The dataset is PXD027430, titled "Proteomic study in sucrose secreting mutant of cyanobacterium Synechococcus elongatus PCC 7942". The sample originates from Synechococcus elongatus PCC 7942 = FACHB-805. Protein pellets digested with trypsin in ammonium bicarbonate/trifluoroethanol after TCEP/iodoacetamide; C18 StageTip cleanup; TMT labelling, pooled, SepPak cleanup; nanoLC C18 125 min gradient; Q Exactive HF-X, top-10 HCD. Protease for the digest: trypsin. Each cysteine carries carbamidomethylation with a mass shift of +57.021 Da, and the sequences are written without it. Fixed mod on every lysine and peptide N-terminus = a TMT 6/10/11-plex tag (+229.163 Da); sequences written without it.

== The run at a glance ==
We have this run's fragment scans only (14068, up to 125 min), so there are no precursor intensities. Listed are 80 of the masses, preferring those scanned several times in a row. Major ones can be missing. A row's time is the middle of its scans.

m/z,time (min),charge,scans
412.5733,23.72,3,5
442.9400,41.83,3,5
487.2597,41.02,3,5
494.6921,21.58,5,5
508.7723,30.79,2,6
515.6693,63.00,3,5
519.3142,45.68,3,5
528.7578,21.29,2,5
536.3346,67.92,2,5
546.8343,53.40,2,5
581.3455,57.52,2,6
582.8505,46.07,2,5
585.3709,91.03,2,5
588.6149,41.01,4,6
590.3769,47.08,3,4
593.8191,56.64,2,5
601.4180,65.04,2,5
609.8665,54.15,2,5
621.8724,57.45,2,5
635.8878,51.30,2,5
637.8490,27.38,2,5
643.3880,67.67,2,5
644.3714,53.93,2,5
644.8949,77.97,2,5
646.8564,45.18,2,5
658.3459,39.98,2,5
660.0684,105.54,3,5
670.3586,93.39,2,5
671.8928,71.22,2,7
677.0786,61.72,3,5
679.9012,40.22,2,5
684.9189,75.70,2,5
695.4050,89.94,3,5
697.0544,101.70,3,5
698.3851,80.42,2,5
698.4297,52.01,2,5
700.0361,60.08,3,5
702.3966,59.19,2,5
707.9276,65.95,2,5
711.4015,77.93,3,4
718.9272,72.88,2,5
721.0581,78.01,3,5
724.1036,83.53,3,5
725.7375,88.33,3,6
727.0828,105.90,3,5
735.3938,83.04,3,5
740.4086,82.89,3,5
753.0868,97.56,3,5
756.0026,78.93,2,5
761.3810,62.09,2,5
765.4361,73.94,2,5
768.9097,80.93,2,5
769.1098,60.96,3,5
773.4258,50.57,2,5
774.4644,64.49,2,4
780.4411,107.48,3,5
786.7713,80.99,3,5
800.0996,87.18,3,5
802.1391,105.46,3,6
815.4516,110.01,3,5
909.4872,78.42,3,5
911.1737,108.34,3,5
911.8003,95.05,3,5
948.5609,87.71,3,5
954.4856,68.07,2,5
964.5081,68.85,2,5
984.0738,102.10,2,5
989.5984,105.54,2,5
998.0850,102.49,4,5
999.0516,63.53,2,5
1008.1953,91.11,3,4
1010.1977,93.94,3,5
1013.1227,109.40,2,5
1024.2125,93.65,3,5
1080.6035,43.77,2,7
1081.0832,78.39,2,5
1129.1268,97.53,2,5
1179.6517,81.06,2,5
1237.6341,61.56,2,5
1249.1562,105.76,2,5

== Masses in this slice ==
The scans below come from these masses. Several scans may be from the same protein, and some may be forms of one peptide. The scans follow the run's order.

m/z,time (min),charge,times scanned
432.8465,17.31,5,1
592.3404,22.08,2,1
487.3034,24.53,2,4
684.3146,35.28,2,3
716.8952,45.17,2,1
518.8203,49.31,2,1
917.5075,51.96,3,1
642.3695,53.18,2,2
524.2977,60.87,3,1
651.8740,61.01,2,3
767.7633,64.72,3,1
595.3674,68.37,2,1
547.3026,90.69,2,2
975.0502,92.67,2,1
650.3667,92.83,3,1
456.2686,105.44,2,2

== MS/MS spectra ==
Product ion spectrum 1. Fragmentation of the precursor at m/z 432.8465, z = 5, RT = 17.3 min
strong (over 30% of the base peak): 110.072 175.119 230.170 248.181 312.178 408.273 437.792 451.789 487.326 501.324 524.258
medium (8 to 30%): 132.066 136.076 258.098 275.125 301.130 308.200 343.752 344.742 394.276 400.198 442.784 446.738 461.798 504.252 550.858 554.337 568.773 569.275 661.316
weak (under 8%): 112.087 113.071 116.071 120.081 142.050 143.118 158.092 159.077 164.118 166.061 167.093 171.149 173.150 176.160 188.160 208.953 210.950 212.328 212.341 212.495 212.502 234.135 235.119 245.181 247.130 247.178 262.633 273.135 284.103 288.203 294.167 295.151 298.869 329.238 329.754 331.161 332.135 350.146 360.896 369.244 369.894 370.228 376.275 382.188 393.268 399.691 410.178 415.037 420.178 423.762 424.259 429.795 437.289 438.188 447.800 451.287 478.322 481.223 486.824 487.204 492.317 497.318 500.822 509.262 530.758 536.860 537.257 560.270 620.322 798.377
Marked peaks:
175.119 y(1)
312.178 y(2)
524.258 y(4)
262.633 y(4)^2+
661.316 y(5)
331.161 y(5)^2+
798.377 y(6)
399.691 y(6)^2+
481.223 y(7)^2+
530.758 y(8)^2+
329.238 b(1)
343.752 b(2)^2+
408.273 b(3)^2+
451.789 b(4)^2+
501.324 b(5)^2+
550.858 b(6)^2+
158.092 y(1)-17
294.167 y(2)-18
295.151 y(2)-17
410.178 y(3)-17
442.784 b(4)-18^2+
492.317 b(5)-18^2+
235.119 int. HP
247.130 int. HH-28
273.135 int. YH-28
275.125 int. HH
301.130 int. YH
350.146 int. HPD
400.198 int. VYH
438.188 int. YHH
487.204 int. HHPD
537.257 int. VYHH
110.072 imm(H)
112.087 imm(R-17)
136.076 imm(Y)
230.170 whole tag
Ranked matches:
1. VKESVVVYHHPDHR - 0.99

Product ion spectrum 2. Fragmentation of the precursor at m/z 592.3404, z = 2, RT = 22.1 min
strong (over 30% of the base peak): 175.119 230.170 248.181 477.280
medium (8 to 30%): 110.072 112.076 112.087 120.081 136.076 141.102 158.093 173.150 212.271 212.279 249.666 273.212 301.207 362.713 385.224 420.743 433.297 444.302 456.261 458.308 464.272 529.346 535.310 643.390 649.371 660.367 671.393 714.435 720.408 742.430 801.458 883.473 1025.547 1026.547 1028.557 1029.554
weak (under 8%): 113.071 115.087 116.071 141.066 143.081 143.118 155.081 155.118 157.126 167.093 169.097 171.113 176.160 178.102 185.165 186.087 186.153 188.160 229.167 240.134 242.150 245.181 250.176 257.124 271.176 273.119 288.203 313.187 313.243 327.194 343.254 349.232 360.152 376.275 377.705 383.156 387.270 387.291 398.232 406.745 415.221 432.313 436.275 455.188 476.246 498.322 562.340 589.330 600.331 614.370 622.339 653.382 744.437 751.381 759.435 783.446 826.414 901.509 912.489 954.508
Marked peaks:
376.275 y(1)
433.297 y(2)
562.340 y(3)
649.371 y(4)
720.408 y(5)
883.473 y(6)
301.207 b(1)
464.272 b(2)
535.310 b(3)
622.339 b(4)
751.381 b(5)
273.212 a(1)
436.275 a(2)
136.076 imm(Y)
230.170 whole tag
Ranked matches:
1. AYASEGK - 0.90

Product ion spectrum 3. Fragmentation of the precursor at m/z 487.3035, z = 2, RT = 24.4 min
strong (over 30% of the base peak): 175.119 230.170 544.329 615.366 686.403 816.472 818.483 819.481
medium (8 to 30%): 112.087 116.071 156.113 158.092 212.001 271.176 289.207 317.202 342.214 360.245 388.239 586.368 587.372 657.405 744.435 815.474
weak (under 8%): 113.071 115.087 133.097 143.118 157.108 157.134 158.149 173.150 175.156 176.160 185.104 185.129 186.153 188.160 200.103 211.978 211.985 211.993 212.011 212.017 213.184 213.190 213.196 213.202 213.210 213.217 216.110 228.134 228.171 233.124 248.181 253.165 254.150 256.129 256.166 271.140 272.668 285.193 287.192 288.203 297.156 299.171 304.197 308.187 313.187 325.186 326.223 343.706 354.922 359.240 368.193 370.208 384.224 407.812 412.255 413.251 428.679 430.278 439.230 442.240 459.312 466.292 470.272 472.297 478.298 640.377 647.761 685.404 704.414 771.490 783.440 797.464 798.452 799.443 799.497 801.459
Marked peaks:
175.119 y(1)
288.203 y(2)
359.240 y(3)
430.278 y(4)
586.368 y(6)
657.405 y(7)
317.202 b(1)
388.239 b(2)
544.329 b(4)
615.366 b(5)
686.403 b(6)
157.108 y(1)-18
158.092 y(1)-17
271.176 y(2)-17
342.214 y(3)-17
413.251 y(4)-17
470.272 y(5)-17
640.377 y(7)-17
289.207 a(1)
360.245 a(2)
459.312 a(3)
587.372 a(5)
478.298 precursor-18^2+
157.134 int. AL-28
185.129 int. AL
200.103 int. GAA
228.134 int. AVG
256.166 int. AAL
299.171 int. AVGA
313.187 int. GAAL
112.087 imm(R-17)
230.170 whole tag
Ranked matches:
1. SAVGAALR - 0.99

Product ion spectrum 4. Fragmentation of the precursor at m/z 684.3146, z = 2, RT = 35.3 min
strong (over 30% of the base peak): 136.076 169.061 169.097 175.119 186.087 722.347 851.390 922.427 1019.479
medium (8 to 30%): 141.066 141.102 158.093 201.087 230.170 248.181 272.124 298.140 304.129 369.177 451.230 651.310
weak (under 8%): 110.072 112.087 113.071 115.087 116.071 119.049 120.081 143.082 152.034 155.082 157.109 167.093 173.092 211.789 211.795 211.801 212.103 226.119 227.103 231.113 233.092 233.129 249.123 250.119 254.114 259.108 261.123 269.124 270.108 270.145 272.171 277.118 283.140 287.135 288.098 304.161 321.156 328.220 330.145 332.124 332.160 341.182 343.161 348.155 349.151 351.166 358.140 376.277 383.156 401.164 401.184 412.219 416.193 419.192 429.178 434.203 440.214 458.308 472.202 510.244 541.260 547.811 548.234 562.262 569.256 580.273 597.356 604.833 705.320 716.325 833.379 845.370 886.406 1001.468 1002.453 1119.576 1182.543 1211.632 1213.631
Marked peaks: no ion series assigned
Ranked matches: not identified

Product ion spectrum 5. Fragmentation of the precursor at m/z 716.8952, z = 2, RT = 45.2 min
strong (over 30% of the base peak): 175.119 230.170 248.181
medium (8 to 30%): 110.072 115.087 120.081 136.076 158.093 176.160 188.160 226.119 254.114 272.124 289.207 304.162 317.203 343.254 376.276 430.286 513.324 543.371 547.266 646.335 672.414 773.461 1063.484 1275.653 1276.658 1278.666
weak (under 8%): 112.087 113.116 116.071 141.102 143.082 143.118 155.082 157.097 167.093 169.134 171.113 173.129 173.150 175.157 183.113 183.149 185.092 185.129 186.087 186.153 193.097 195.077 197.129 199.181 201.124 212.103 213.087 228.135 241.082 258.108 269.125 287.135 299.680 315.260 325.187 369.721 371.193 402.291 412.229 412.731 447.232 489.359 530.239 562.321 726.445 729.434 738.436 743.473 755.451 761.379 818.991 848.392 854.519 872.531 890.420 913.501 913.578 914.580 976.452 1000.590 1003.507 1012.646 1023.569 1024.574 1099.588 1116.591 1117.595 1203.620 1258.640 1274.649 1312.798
Marked peaks:
175.119 y(1)
304.162 y(2)
761.379 y(6)
890.420 y(7)
1003.507 y(8)
1116.591 y(9)
317.203 b(1)
430.286 b(2)
543.371 b(3)
672.414 b(4)
773.461 b(5)
872.531 b(6)
1000.590 b(7)
158.093 y(1)-17
287.135 y(2)-17
755.451 b(5)-18
854.519 b(6)-18
289.207 a(1)
402.291 a(2)
112.087 imm(R-17)
230.170 whole tag
1117.595 y(9) isotope
Ranked matches:
1. SLIETVQEER - 0.99

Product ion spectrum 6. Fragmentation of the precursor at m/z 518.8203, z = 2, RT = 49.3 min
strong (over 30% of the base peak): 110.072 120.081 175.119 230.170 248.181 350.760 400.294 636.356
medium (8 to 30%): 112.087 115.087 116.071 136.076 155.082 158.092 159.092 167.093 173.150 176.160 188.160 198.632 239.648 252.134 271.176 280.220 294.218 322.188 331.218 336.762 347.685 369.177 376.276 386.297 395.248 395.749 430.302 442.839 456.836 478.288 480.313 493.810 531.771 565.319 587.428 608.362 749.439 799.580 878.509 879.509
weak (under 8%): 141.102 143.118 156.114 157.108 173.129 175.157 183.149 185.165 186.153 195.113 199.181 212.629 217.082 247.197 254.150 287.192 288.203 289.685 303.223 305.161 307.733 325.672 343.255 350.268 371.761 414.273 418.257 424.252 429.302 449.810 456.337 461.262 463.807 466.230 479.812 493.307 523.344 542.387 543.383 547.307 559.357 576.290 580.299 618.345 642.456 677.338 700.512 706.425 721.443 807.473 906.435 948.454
Marked peaks:
175.119 y(1)
288.203 y(2)
559.357 y(5)
706.425 y(6)
331.218 b(1)
478.288 b(2)
565.319 b(3)
636.356 b(4)
749.439 b(5)
157.108 y(1)-18
158.092 y(1)-17
271.176 y(2)-17
547.307 b(3)-18
618.345 b(4)-18
303.223 a(1)
608.362 a(4)
721.443 a(5)
112.087 imm(R-17)
120.081 imm(F)
230.170 whole tag
Ranked matches:
1. TFSALIR - 0.99

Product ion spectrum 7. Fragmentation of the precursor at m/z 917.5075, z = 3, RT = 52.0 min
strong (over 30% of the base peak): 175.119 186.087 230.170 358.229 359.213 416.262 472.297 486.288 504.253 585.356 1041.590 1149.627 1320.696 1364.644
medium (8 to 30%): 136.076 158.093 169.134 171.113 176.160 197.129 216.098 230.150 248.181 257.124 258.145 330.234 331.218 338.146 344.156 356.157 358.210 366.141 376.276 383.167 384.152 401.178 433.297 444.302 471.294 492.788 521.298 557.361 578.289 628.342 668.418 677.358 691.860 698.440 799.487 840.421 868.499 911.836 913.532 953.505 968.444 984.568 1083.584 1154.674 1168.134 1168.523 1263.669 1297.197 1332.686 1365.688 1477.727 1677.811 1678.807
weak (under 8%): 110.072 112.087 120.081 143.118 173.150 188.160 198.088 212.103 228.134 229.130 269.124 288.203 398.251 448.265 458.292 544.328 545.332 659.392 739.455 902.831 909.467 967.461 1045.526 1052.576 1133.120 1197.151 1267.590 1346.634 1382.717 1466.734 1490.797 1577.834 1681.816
Marked peaks:
175.119 y(1)
288.203 y(2)
416.262 y(3)
628.342 y(5)
1382.717 y(12)
691.860 y(12)^2+
1083.584 y(20)^2+
1133.120 y(21)^2+
1197.151 y(22)^2+
358.229 b(1)
486.288 b(2)
585.356 b(3)
698.440 b(4)
799.487 b(5)
913.532 b(6)
984.568 b(7)
1041.590 b(8)
1154.674 b(9)
1168.134 b(20)^2+
158.093 y(1)-17
398.251 y(3)-18
1365.688 y(12)-17
1466.734 y(13)-17
330.234 a(1)
458.292 a(2)
557.361 a(3)
911.836 precursor-17^3+
344.156 int. TNAG
401.178 int. ANQS
112.087 imm(R-17)
230.170 whole tag
Ranked matches:
1. QQVLTNAGLLTPTANQSRPDQLR - 0.99
Likely co-fragmented peptide: EIPVAETTFDNSQR, charge 2, m/z 918.47; its peaks: b(2) 472.297, y(4) 504.253, b(4) 668.418, b(5) 739.455, b(6) 868.499, y(8) 968.444, y(10) 1168.523, y(11) 1267.590, b(10) 1332.686, y(12) 1364.644, y(13) 1477.727

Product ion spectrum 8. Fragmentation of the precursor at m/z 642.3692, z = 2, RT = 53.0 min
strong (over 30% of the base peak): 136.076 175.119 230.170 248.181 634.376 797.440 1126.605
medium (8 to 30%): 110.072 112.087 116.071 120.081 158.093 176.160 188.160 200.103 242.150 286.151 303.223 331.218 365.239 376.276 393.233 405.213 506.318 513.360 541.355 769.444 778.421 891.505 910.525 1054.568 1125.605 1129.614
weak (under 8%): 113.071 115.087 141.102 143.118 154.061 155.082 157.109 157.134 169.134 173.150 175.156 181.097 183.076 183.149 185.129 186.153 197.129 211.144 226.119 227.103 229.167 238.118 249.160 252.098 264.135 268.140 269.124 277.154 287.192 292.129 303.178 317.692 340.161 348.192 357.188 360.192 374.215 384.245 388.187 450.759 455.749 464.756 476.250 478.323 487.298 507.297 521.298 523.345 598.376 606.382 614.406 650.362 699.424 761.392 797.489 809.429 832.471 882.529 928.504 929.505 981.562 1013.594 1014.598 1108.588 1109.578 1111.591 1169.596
Marked peaks:
175.119 y(1)
303.178 y(2)
374.215 y(3)
487.298 y(4)
650.362 y(5)
778.421 y(6)
891.505 y(7)
393.233 b(1)
506.318 b(2)
634.376 b(3)
797.440 b(4)
910.525 b(5)
981.562 b(6)
157.109 y(1)-18
158.093 y(1)-17
286.151 y(2)-17
357.188 y(3)-17
761.392 y(6)-17
365.239 a(1)
478.323 a(2)
606.382 a(3)
769.444 a(4)
882.529 a(5)
348.192 int. YLA
405.213 int. LQY
476.250 int. QYLA
112.087 imm(R-17)
136.076 imm(Y)
230.170 whole tag
Ranked matches:
1. YLQYLAQR - 0.99

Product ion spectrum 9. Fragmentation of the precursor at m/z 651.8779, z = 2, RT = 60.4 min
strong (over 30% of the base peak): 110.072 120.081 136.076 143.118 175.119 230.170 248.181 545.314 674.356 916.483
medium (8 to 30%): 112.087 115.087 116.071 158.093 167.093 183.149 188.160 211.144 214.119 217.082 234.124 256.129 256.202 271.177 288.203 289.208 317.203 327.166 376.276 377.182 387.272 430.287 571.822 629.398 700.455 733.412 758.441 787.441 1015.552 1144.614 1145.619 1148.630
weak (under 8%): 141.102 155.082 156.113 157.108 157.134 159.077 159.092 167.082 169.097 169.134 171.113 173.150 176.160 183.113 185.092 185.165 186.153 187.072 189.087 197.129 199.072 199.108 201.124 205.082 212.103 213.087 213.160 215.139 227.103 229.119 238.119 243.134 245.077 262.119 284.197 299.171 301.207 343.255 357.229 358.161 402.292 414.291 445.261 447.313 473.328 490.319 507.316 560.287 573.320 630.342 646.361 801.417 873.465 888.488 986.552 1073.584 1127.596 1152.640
Marked peaks:
175.119 y(1)
288.203 y(2)
387.272 y(3)
629.398 y(5)
758.441 y(6)
873.465 y(7)
986.552 y(8)
317.203 b(1)
430.287 b(2)
545.314 b(3)
674.356 b(4)
787.441 b(5)
916.483 b(6)
1015.552 b(7)
157.108 y(1)-18
158.093 y(1)-17
271.177 y(2)-17
289.208 a(1)
402.292 a(2)
646.361 a(4)
888.488 a(6)
358.161 int. LDE
112.087 imm(R-17)
230.170 whole tag
Ranked matches:
1. SLDEIEVLR - 0.99

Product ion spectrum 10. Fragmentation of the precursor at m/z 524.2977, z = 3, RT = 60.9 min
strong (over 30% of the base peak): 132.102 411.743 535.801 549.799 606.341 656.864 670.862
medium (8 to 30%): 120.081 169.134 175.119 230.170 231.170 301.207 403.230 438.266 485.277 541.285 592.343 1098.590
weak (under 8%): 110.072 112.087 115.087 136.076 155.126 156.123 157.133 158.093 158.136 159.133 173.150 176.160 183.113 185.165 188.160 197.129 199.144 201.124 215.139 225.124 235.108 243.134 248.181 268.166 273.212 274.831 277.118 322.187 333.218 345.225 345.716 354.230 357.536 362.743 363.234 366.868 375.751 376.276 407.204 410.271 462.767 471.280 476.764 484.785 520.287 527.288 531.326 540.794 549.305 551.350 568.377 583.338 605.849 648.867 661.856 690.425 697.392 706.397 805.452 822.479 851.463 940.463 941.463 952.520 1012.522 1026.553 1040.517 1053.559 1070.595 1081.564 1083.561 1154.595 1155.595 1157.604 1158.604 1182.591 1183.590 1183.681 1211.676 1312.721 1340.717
Marked peaks:
132.102 y(1)
231.170 y(2)
301.207 b(1)
438.266 b(2)
551.350 b(3)
354.230 b(4)^2+
822.479 b(5)
411.743 b(5)^2+
485.277 b(6)^2+
1098.590 b(7)
549.799 b(7)^2+
1211.676 b(8)
606.341 b(8)^2+
1340.717 b(9)
670.862 b(9)^2+
690.425 b(4)-17
345.225 b(4)-18^2+
345.716 b(4)-17^2+
805.452 b(5)-17
403.230 b(5)-17^2+
952.520 b(6)-17
476.764 b(6)-17^2+
1081.564 b(7)-17
540.794 b(7)-18^2+
541.285 b(7)-17^2+
661.856 b(9)-18^2+
273.212 a(1)
410.271 a(2)
1070.595 a(7)
1183.681 a(8)
1312.721 a(9)
215.139 int. EL-28
225.124 int. EL-18
243.134 int. EL
277.118 int. FE
110.072 imm(H)
112.087 imm(R-17)
120.081 imm(F)
230.170 whole tag
Ranked matches:
1. AHLRDFELEVI - 0.99

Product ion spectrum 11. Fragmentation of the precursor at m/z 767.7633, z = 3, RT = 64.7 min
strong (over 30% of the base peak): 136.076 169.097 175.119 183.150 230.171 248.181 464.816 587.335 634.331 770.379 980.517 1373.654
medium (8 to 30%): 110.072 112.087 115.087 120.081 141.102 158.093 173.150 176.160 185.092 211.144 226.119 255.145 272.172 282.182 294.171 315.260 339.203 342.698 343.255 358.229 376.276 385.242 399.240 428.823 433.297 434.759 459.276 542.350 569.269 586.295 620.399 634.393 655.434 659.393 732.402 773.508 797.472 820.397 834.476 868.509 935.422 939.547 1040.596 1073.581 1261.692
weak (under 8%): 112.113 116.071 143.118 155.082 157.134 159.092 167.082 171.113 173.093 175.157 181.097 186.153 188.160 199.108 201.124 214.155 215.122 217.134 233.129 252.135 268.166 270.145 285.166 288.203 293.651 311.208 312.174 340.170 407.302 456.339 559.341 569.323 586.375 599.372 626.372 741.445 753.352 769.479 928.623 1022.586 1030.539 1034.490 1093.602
Marked peaks:
175.119 y(1)
181.097 y(3)^2+
586.295 y(5)
293.651 y(5)^2+
770.379 y(7)
980.517 y(9)
1093.602 y(10)
1261.692 y(12)
358.229 b(1)
459.276 b(2)
587.335 b(3)
797.472 b(5)
868.509 b(6)
939.547 b(7)
1040.596 b(8)
158.093 y(1)-17
569.269 y(5)-17
753.352 y(7)-17
569.323 b(3)-18
1022.586 b(8)-18
559.341 a(3)
769.479 a(5)
252.135 int. ATP-18
270.145 int. ATP
282.182 int. PLA
339.203 int. QPL
112.087 imm(R-17)
230.171 whole tag
Ranked matches:
1. QTQPLAATPALPLPSPQGER - 0.99

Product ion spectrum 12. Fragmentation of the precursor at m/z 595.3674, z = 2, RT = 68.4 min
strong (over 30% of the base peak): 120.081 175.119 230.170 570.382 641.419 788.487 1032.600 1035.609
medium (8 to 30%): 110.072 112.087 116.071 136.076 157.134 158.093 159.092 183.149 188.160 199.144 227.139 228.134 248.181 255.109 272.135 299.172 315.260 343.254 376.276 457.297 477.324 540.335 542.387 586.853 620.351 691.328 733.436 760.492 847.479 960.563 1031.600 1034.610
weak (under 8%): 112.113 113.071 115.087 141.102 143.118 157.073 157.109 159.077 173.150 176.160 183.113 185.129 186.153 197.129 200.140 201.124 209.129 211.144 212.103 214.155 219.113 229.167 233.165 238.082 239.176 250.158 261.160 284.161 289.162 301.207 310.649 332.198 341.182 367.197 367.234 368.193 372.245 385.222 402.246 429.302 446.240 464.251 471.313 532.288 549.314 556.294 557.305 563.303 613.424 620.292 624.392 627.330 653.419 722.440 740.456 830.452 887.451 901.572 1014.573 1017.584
Marked peaks:
175.119 y(1)
289.162 y(2)
402.246 y(3)
549.314 y(4)
620.351 y(5)
733.436 y(6)
847.479 y(7)
343.254 b(1)
457.297 b(2)
570.382 b(3)
641.419 b(4)
788.487 b(5)
901.572 b(6)
157.109 y(1)-18
158.093 y(1)-17
272.135 y(2)-17
385.222 y(3)-17
532.288 y(4)-17
830.452 y(7)-17
624.392 b(4)-17
315.260 a(1)
429.302 a(2)
542.387 a(3)
613.424 a(4)
760.492 a(5)
586.853 precursor-17^2+
157.134 int. LA-28
185.129 int. LA
200.140 int. NL-28
219.113 int. AF
228.134 int. NL
233.165 int. FL-28
261.160 int. FL
299.172 int. NLA
332.198 int. LAF
446.240 int. NLAF
112.087 imm(R-17)
120.081 imm(F)
230.170 whole tag
Ranked matches:
1. LNLAFLNR - 0.99

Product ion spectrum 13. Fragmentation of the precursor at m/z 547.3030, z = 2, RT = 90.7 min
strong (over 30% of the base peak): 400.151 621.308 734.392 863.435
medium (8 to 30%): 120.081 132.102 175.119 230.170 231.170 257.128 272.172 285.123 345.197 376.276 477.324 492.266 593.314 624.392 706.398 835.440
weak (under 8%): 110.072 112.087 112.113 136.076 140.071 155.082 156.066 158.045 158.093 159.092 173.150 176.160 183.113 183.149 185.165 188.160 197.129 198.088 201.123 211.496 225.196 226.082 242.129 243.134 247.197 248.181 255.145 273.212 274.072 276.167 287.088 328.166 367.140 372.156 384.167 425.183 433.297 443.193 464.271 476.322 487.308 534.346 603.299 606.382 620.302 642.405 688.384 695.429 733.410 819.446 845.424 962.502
Compared with scan 10, the neutral mass is about 477.28 Da lighter. The peaks in common include scan 10's y(1) and y(2). Moved by the same mass: that scan's b(5) to 345.197 (b(1) here), b(7) to 621.308 (b(3) here), b(8) to 734.392 (b(4) here), b(9) to 863.435 (b(5) here).
Marked peaks:
132.102 y(1)
231.170 y(2)
345.197 b(1)
492.266 b(2)
621.308 b(3)
734.392 b(4)
863.435 b(5)
962.502 b(6)
603.299 b(3)-18
845.424 b(5)-18
464.271 a(2)
593.314 a(3)
706.398 a(4)
835.440 a(5)
243.134 int. EL
120.081 imm(F)
230.170 whole tag
Ranked matches:
1. DFELEVI - 0.99

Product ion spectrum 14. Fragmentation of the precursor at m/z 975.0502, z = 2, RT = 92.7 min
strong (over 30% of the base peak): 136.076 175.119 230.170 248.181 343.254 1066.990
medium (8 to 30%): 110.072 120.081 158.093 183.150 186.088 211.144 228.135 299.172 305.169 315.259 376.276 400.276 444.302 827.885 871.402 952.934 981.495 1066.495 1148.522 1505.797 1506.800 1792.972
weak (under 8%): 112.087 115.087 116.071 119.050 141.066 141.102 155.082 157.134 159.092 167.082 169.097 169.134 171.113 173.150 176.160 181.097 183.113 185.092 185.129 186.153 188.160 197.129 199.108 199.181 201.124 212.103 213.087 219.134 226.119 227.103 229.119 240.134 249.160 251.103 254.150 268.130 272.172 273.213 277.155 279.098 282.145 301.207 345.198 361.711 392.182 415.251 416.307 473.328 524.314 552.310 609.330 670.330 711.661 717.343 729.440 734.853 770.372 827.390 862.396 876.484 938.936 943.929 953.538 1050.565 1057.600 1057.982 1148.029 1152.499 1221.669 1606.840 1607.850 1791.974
Marked peaks:
175.119 y(1)
1057.600 y(11)
1505.797 y(15)
1606.840 y(16)
343.254 b(1)
444.302 b(2)
729.440 b(5)
1050.565 b(8)
158.093 y(1)-17
315.259 a(1)
416.307 a(2)
112.087 imm(R-17)
136.076 imm(Y)
230.170 whole tag
1506.800 y(15) isotope
Ranked matches:
1. LTPTSYASVIAAALADR - 0.90

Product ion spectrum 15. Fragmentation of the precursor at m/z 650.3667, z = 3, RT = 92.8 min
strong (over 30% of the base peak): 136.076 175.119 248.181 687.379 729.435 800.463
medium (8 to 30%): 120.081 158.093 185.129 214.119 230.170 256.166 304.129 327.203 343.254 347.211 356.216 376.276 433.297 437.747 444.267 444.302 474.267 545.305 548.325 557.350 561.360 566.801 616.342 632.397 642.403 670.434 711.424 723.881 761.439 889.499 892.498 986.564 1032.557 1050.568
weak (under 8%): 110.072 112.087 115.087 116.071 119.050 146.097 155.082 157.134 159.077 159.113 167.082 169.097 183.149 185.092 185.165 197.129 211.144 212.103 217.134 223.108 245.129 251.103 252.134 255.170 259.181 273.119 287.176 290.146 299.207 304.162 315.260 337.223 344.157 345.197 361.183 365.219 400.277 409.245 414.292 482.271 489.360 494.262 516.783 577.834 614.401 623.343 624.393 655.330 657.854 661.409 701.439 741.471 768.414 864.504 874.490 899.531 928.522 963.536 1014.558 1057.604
Same neutral mass as scan 14, in a different charge state and at about the same time. Shared peaks include that scan's b(1), b(2), b(5), b(8), y(1) and y(11).
Marked peaks:
175.119 y(1)
290.146 y(2)
361.183 y(3)
474.267 y(4)
545.305 y(5)
616.342 y(6)
687.379 y(7)
800.463 y(8)
899.531 y(9)
986.564 y(10)
1057.604 y(11)
343.254 b(1)
444.302 b(2)
642.403 b(4)
729.435 b(5)
892.498 b(6)
963.536 b(7)
1050.568 b(8)
158.093 y(1)-17
273.119 y(2)-17
344.157 y(3)-17
624.393 b(4)-18
711.424 b(5)-18
874.490 b(6)-18
1032.557 b(8)-18
315.260 a(1)
701.439 a(5)
864.504 a(6)
157.134 int. IA-28
159.077 int. AS
185.129 int. IA
214.119 int. AAA
223.108 int. SY-28
251.103 int. SY
256.166 int. IAA
327.203 int. IAAA
112.087 imm(R-17)
136.076 imm(Y)
230.170 whole tag
Ranked matches:
1. LTPTSYASVIAAALADR - 0.99
Likely co-fragmented peptide: DVILATGSDPFVPPGIEIDGK, charge 4, m/z 650.37; its peaks: y(1) 376.276, y(2) 433.297, b(2) 444.267, y(3) 548.325, b(3) 557.350, y(4) 661.409, b(4) 670.434, b(5) 741.471

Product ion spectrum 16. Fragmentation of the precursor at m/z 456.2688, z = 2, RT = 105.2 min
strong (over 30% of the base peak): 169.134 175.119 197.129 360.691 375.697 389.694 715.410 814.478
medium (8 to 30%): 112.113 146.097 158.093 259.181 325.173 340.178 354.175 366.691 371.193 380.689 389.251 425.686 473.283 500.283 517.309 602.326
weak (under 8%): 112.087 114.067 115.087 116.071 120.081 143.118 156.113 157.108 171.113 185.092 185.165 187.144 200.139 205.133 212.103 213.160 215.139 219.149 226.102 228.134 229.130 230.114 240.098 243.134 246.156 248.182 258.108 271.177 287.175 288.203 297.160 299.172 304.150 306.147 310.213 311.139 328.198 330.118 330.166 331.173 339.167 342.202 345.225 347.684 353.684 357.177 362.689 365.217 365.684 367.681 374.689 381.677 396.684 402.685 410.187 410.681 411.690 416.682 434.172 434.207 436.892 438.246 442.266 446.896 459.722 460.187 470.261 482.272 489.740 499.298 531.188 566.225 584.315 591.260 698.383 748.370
Marked peaks: no ion series assigned
Ranked matches: no reliable match

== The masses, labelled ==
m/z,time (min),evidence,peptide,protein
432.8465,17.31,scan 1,VKESVVVYHHPDHR,ftrV
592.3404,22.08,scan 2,AYASEGK,Pilin polypeptide PilA-like (Q31S88)
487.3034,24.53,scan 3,SAVGAALR,Pilin polypeptide PilA-like (Q31S88)
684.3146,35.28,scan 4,not assigned,-
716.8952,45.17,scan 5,SLIETVQEER,Uncharacterized protein (Q31KX7)
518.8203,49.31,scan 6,TFSALIR,mfd
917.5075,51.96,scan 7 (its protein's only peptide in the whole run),QQVLTNAGLLTPTANQSRPDQLR,Cyclic nucleotide-binding (Q31QH3) (rests on one peptide)
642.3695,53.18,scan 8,YLQYLAQR,Pilin polypeptide PilA-like (Q31S88)
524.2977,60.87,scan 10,AHLRDFELEVI,ftrV
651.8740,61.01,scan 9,SLDEIEVLR,mfd
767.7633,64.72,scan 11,QTQPLAATPALPLPSPQGER,Uncharacterized protein (Q31KX7)
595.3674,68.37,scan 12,LNLAFLNR,Uncharacterized protein (Q31KX7)
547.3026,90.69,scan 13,DFELEVI,ftrV
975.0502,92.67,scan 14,LTPTSYASVIAAALADR,mfd
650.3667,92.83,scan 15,LTPTSYASVIAAALADR,mfd
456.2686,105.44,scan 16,not assigned,-

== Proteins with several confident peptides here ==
- Scans 1, 10 and 13: 3 peptides of Ferredoxin-thioredoxin reductase, variable chain (ftrV, P24018). These scans cover residues 9-22 and 63-73 of its 73 residues.
- Scans 2, 3 and 8: 3 peptides of Pilin polypeptide PilA-like (Synpcc7942_0049, Q31S88). These scans cover residues 9-16 and 57-71 of its 144 residues.
- Scans 5, 11 and 12: 3 peptides of Uncharacterized protein (Synpcc7942_2262, Q31KX7). These scans cover residues 299-306 and 309-338 of its 469 residues.
- Scans 6, 9, 14 and 15: 3 peptides of Transcription-repair-coupling factor (mfd, Q31NL3). These scans cover residues 2-8 and 215-240 of its 1153 residues.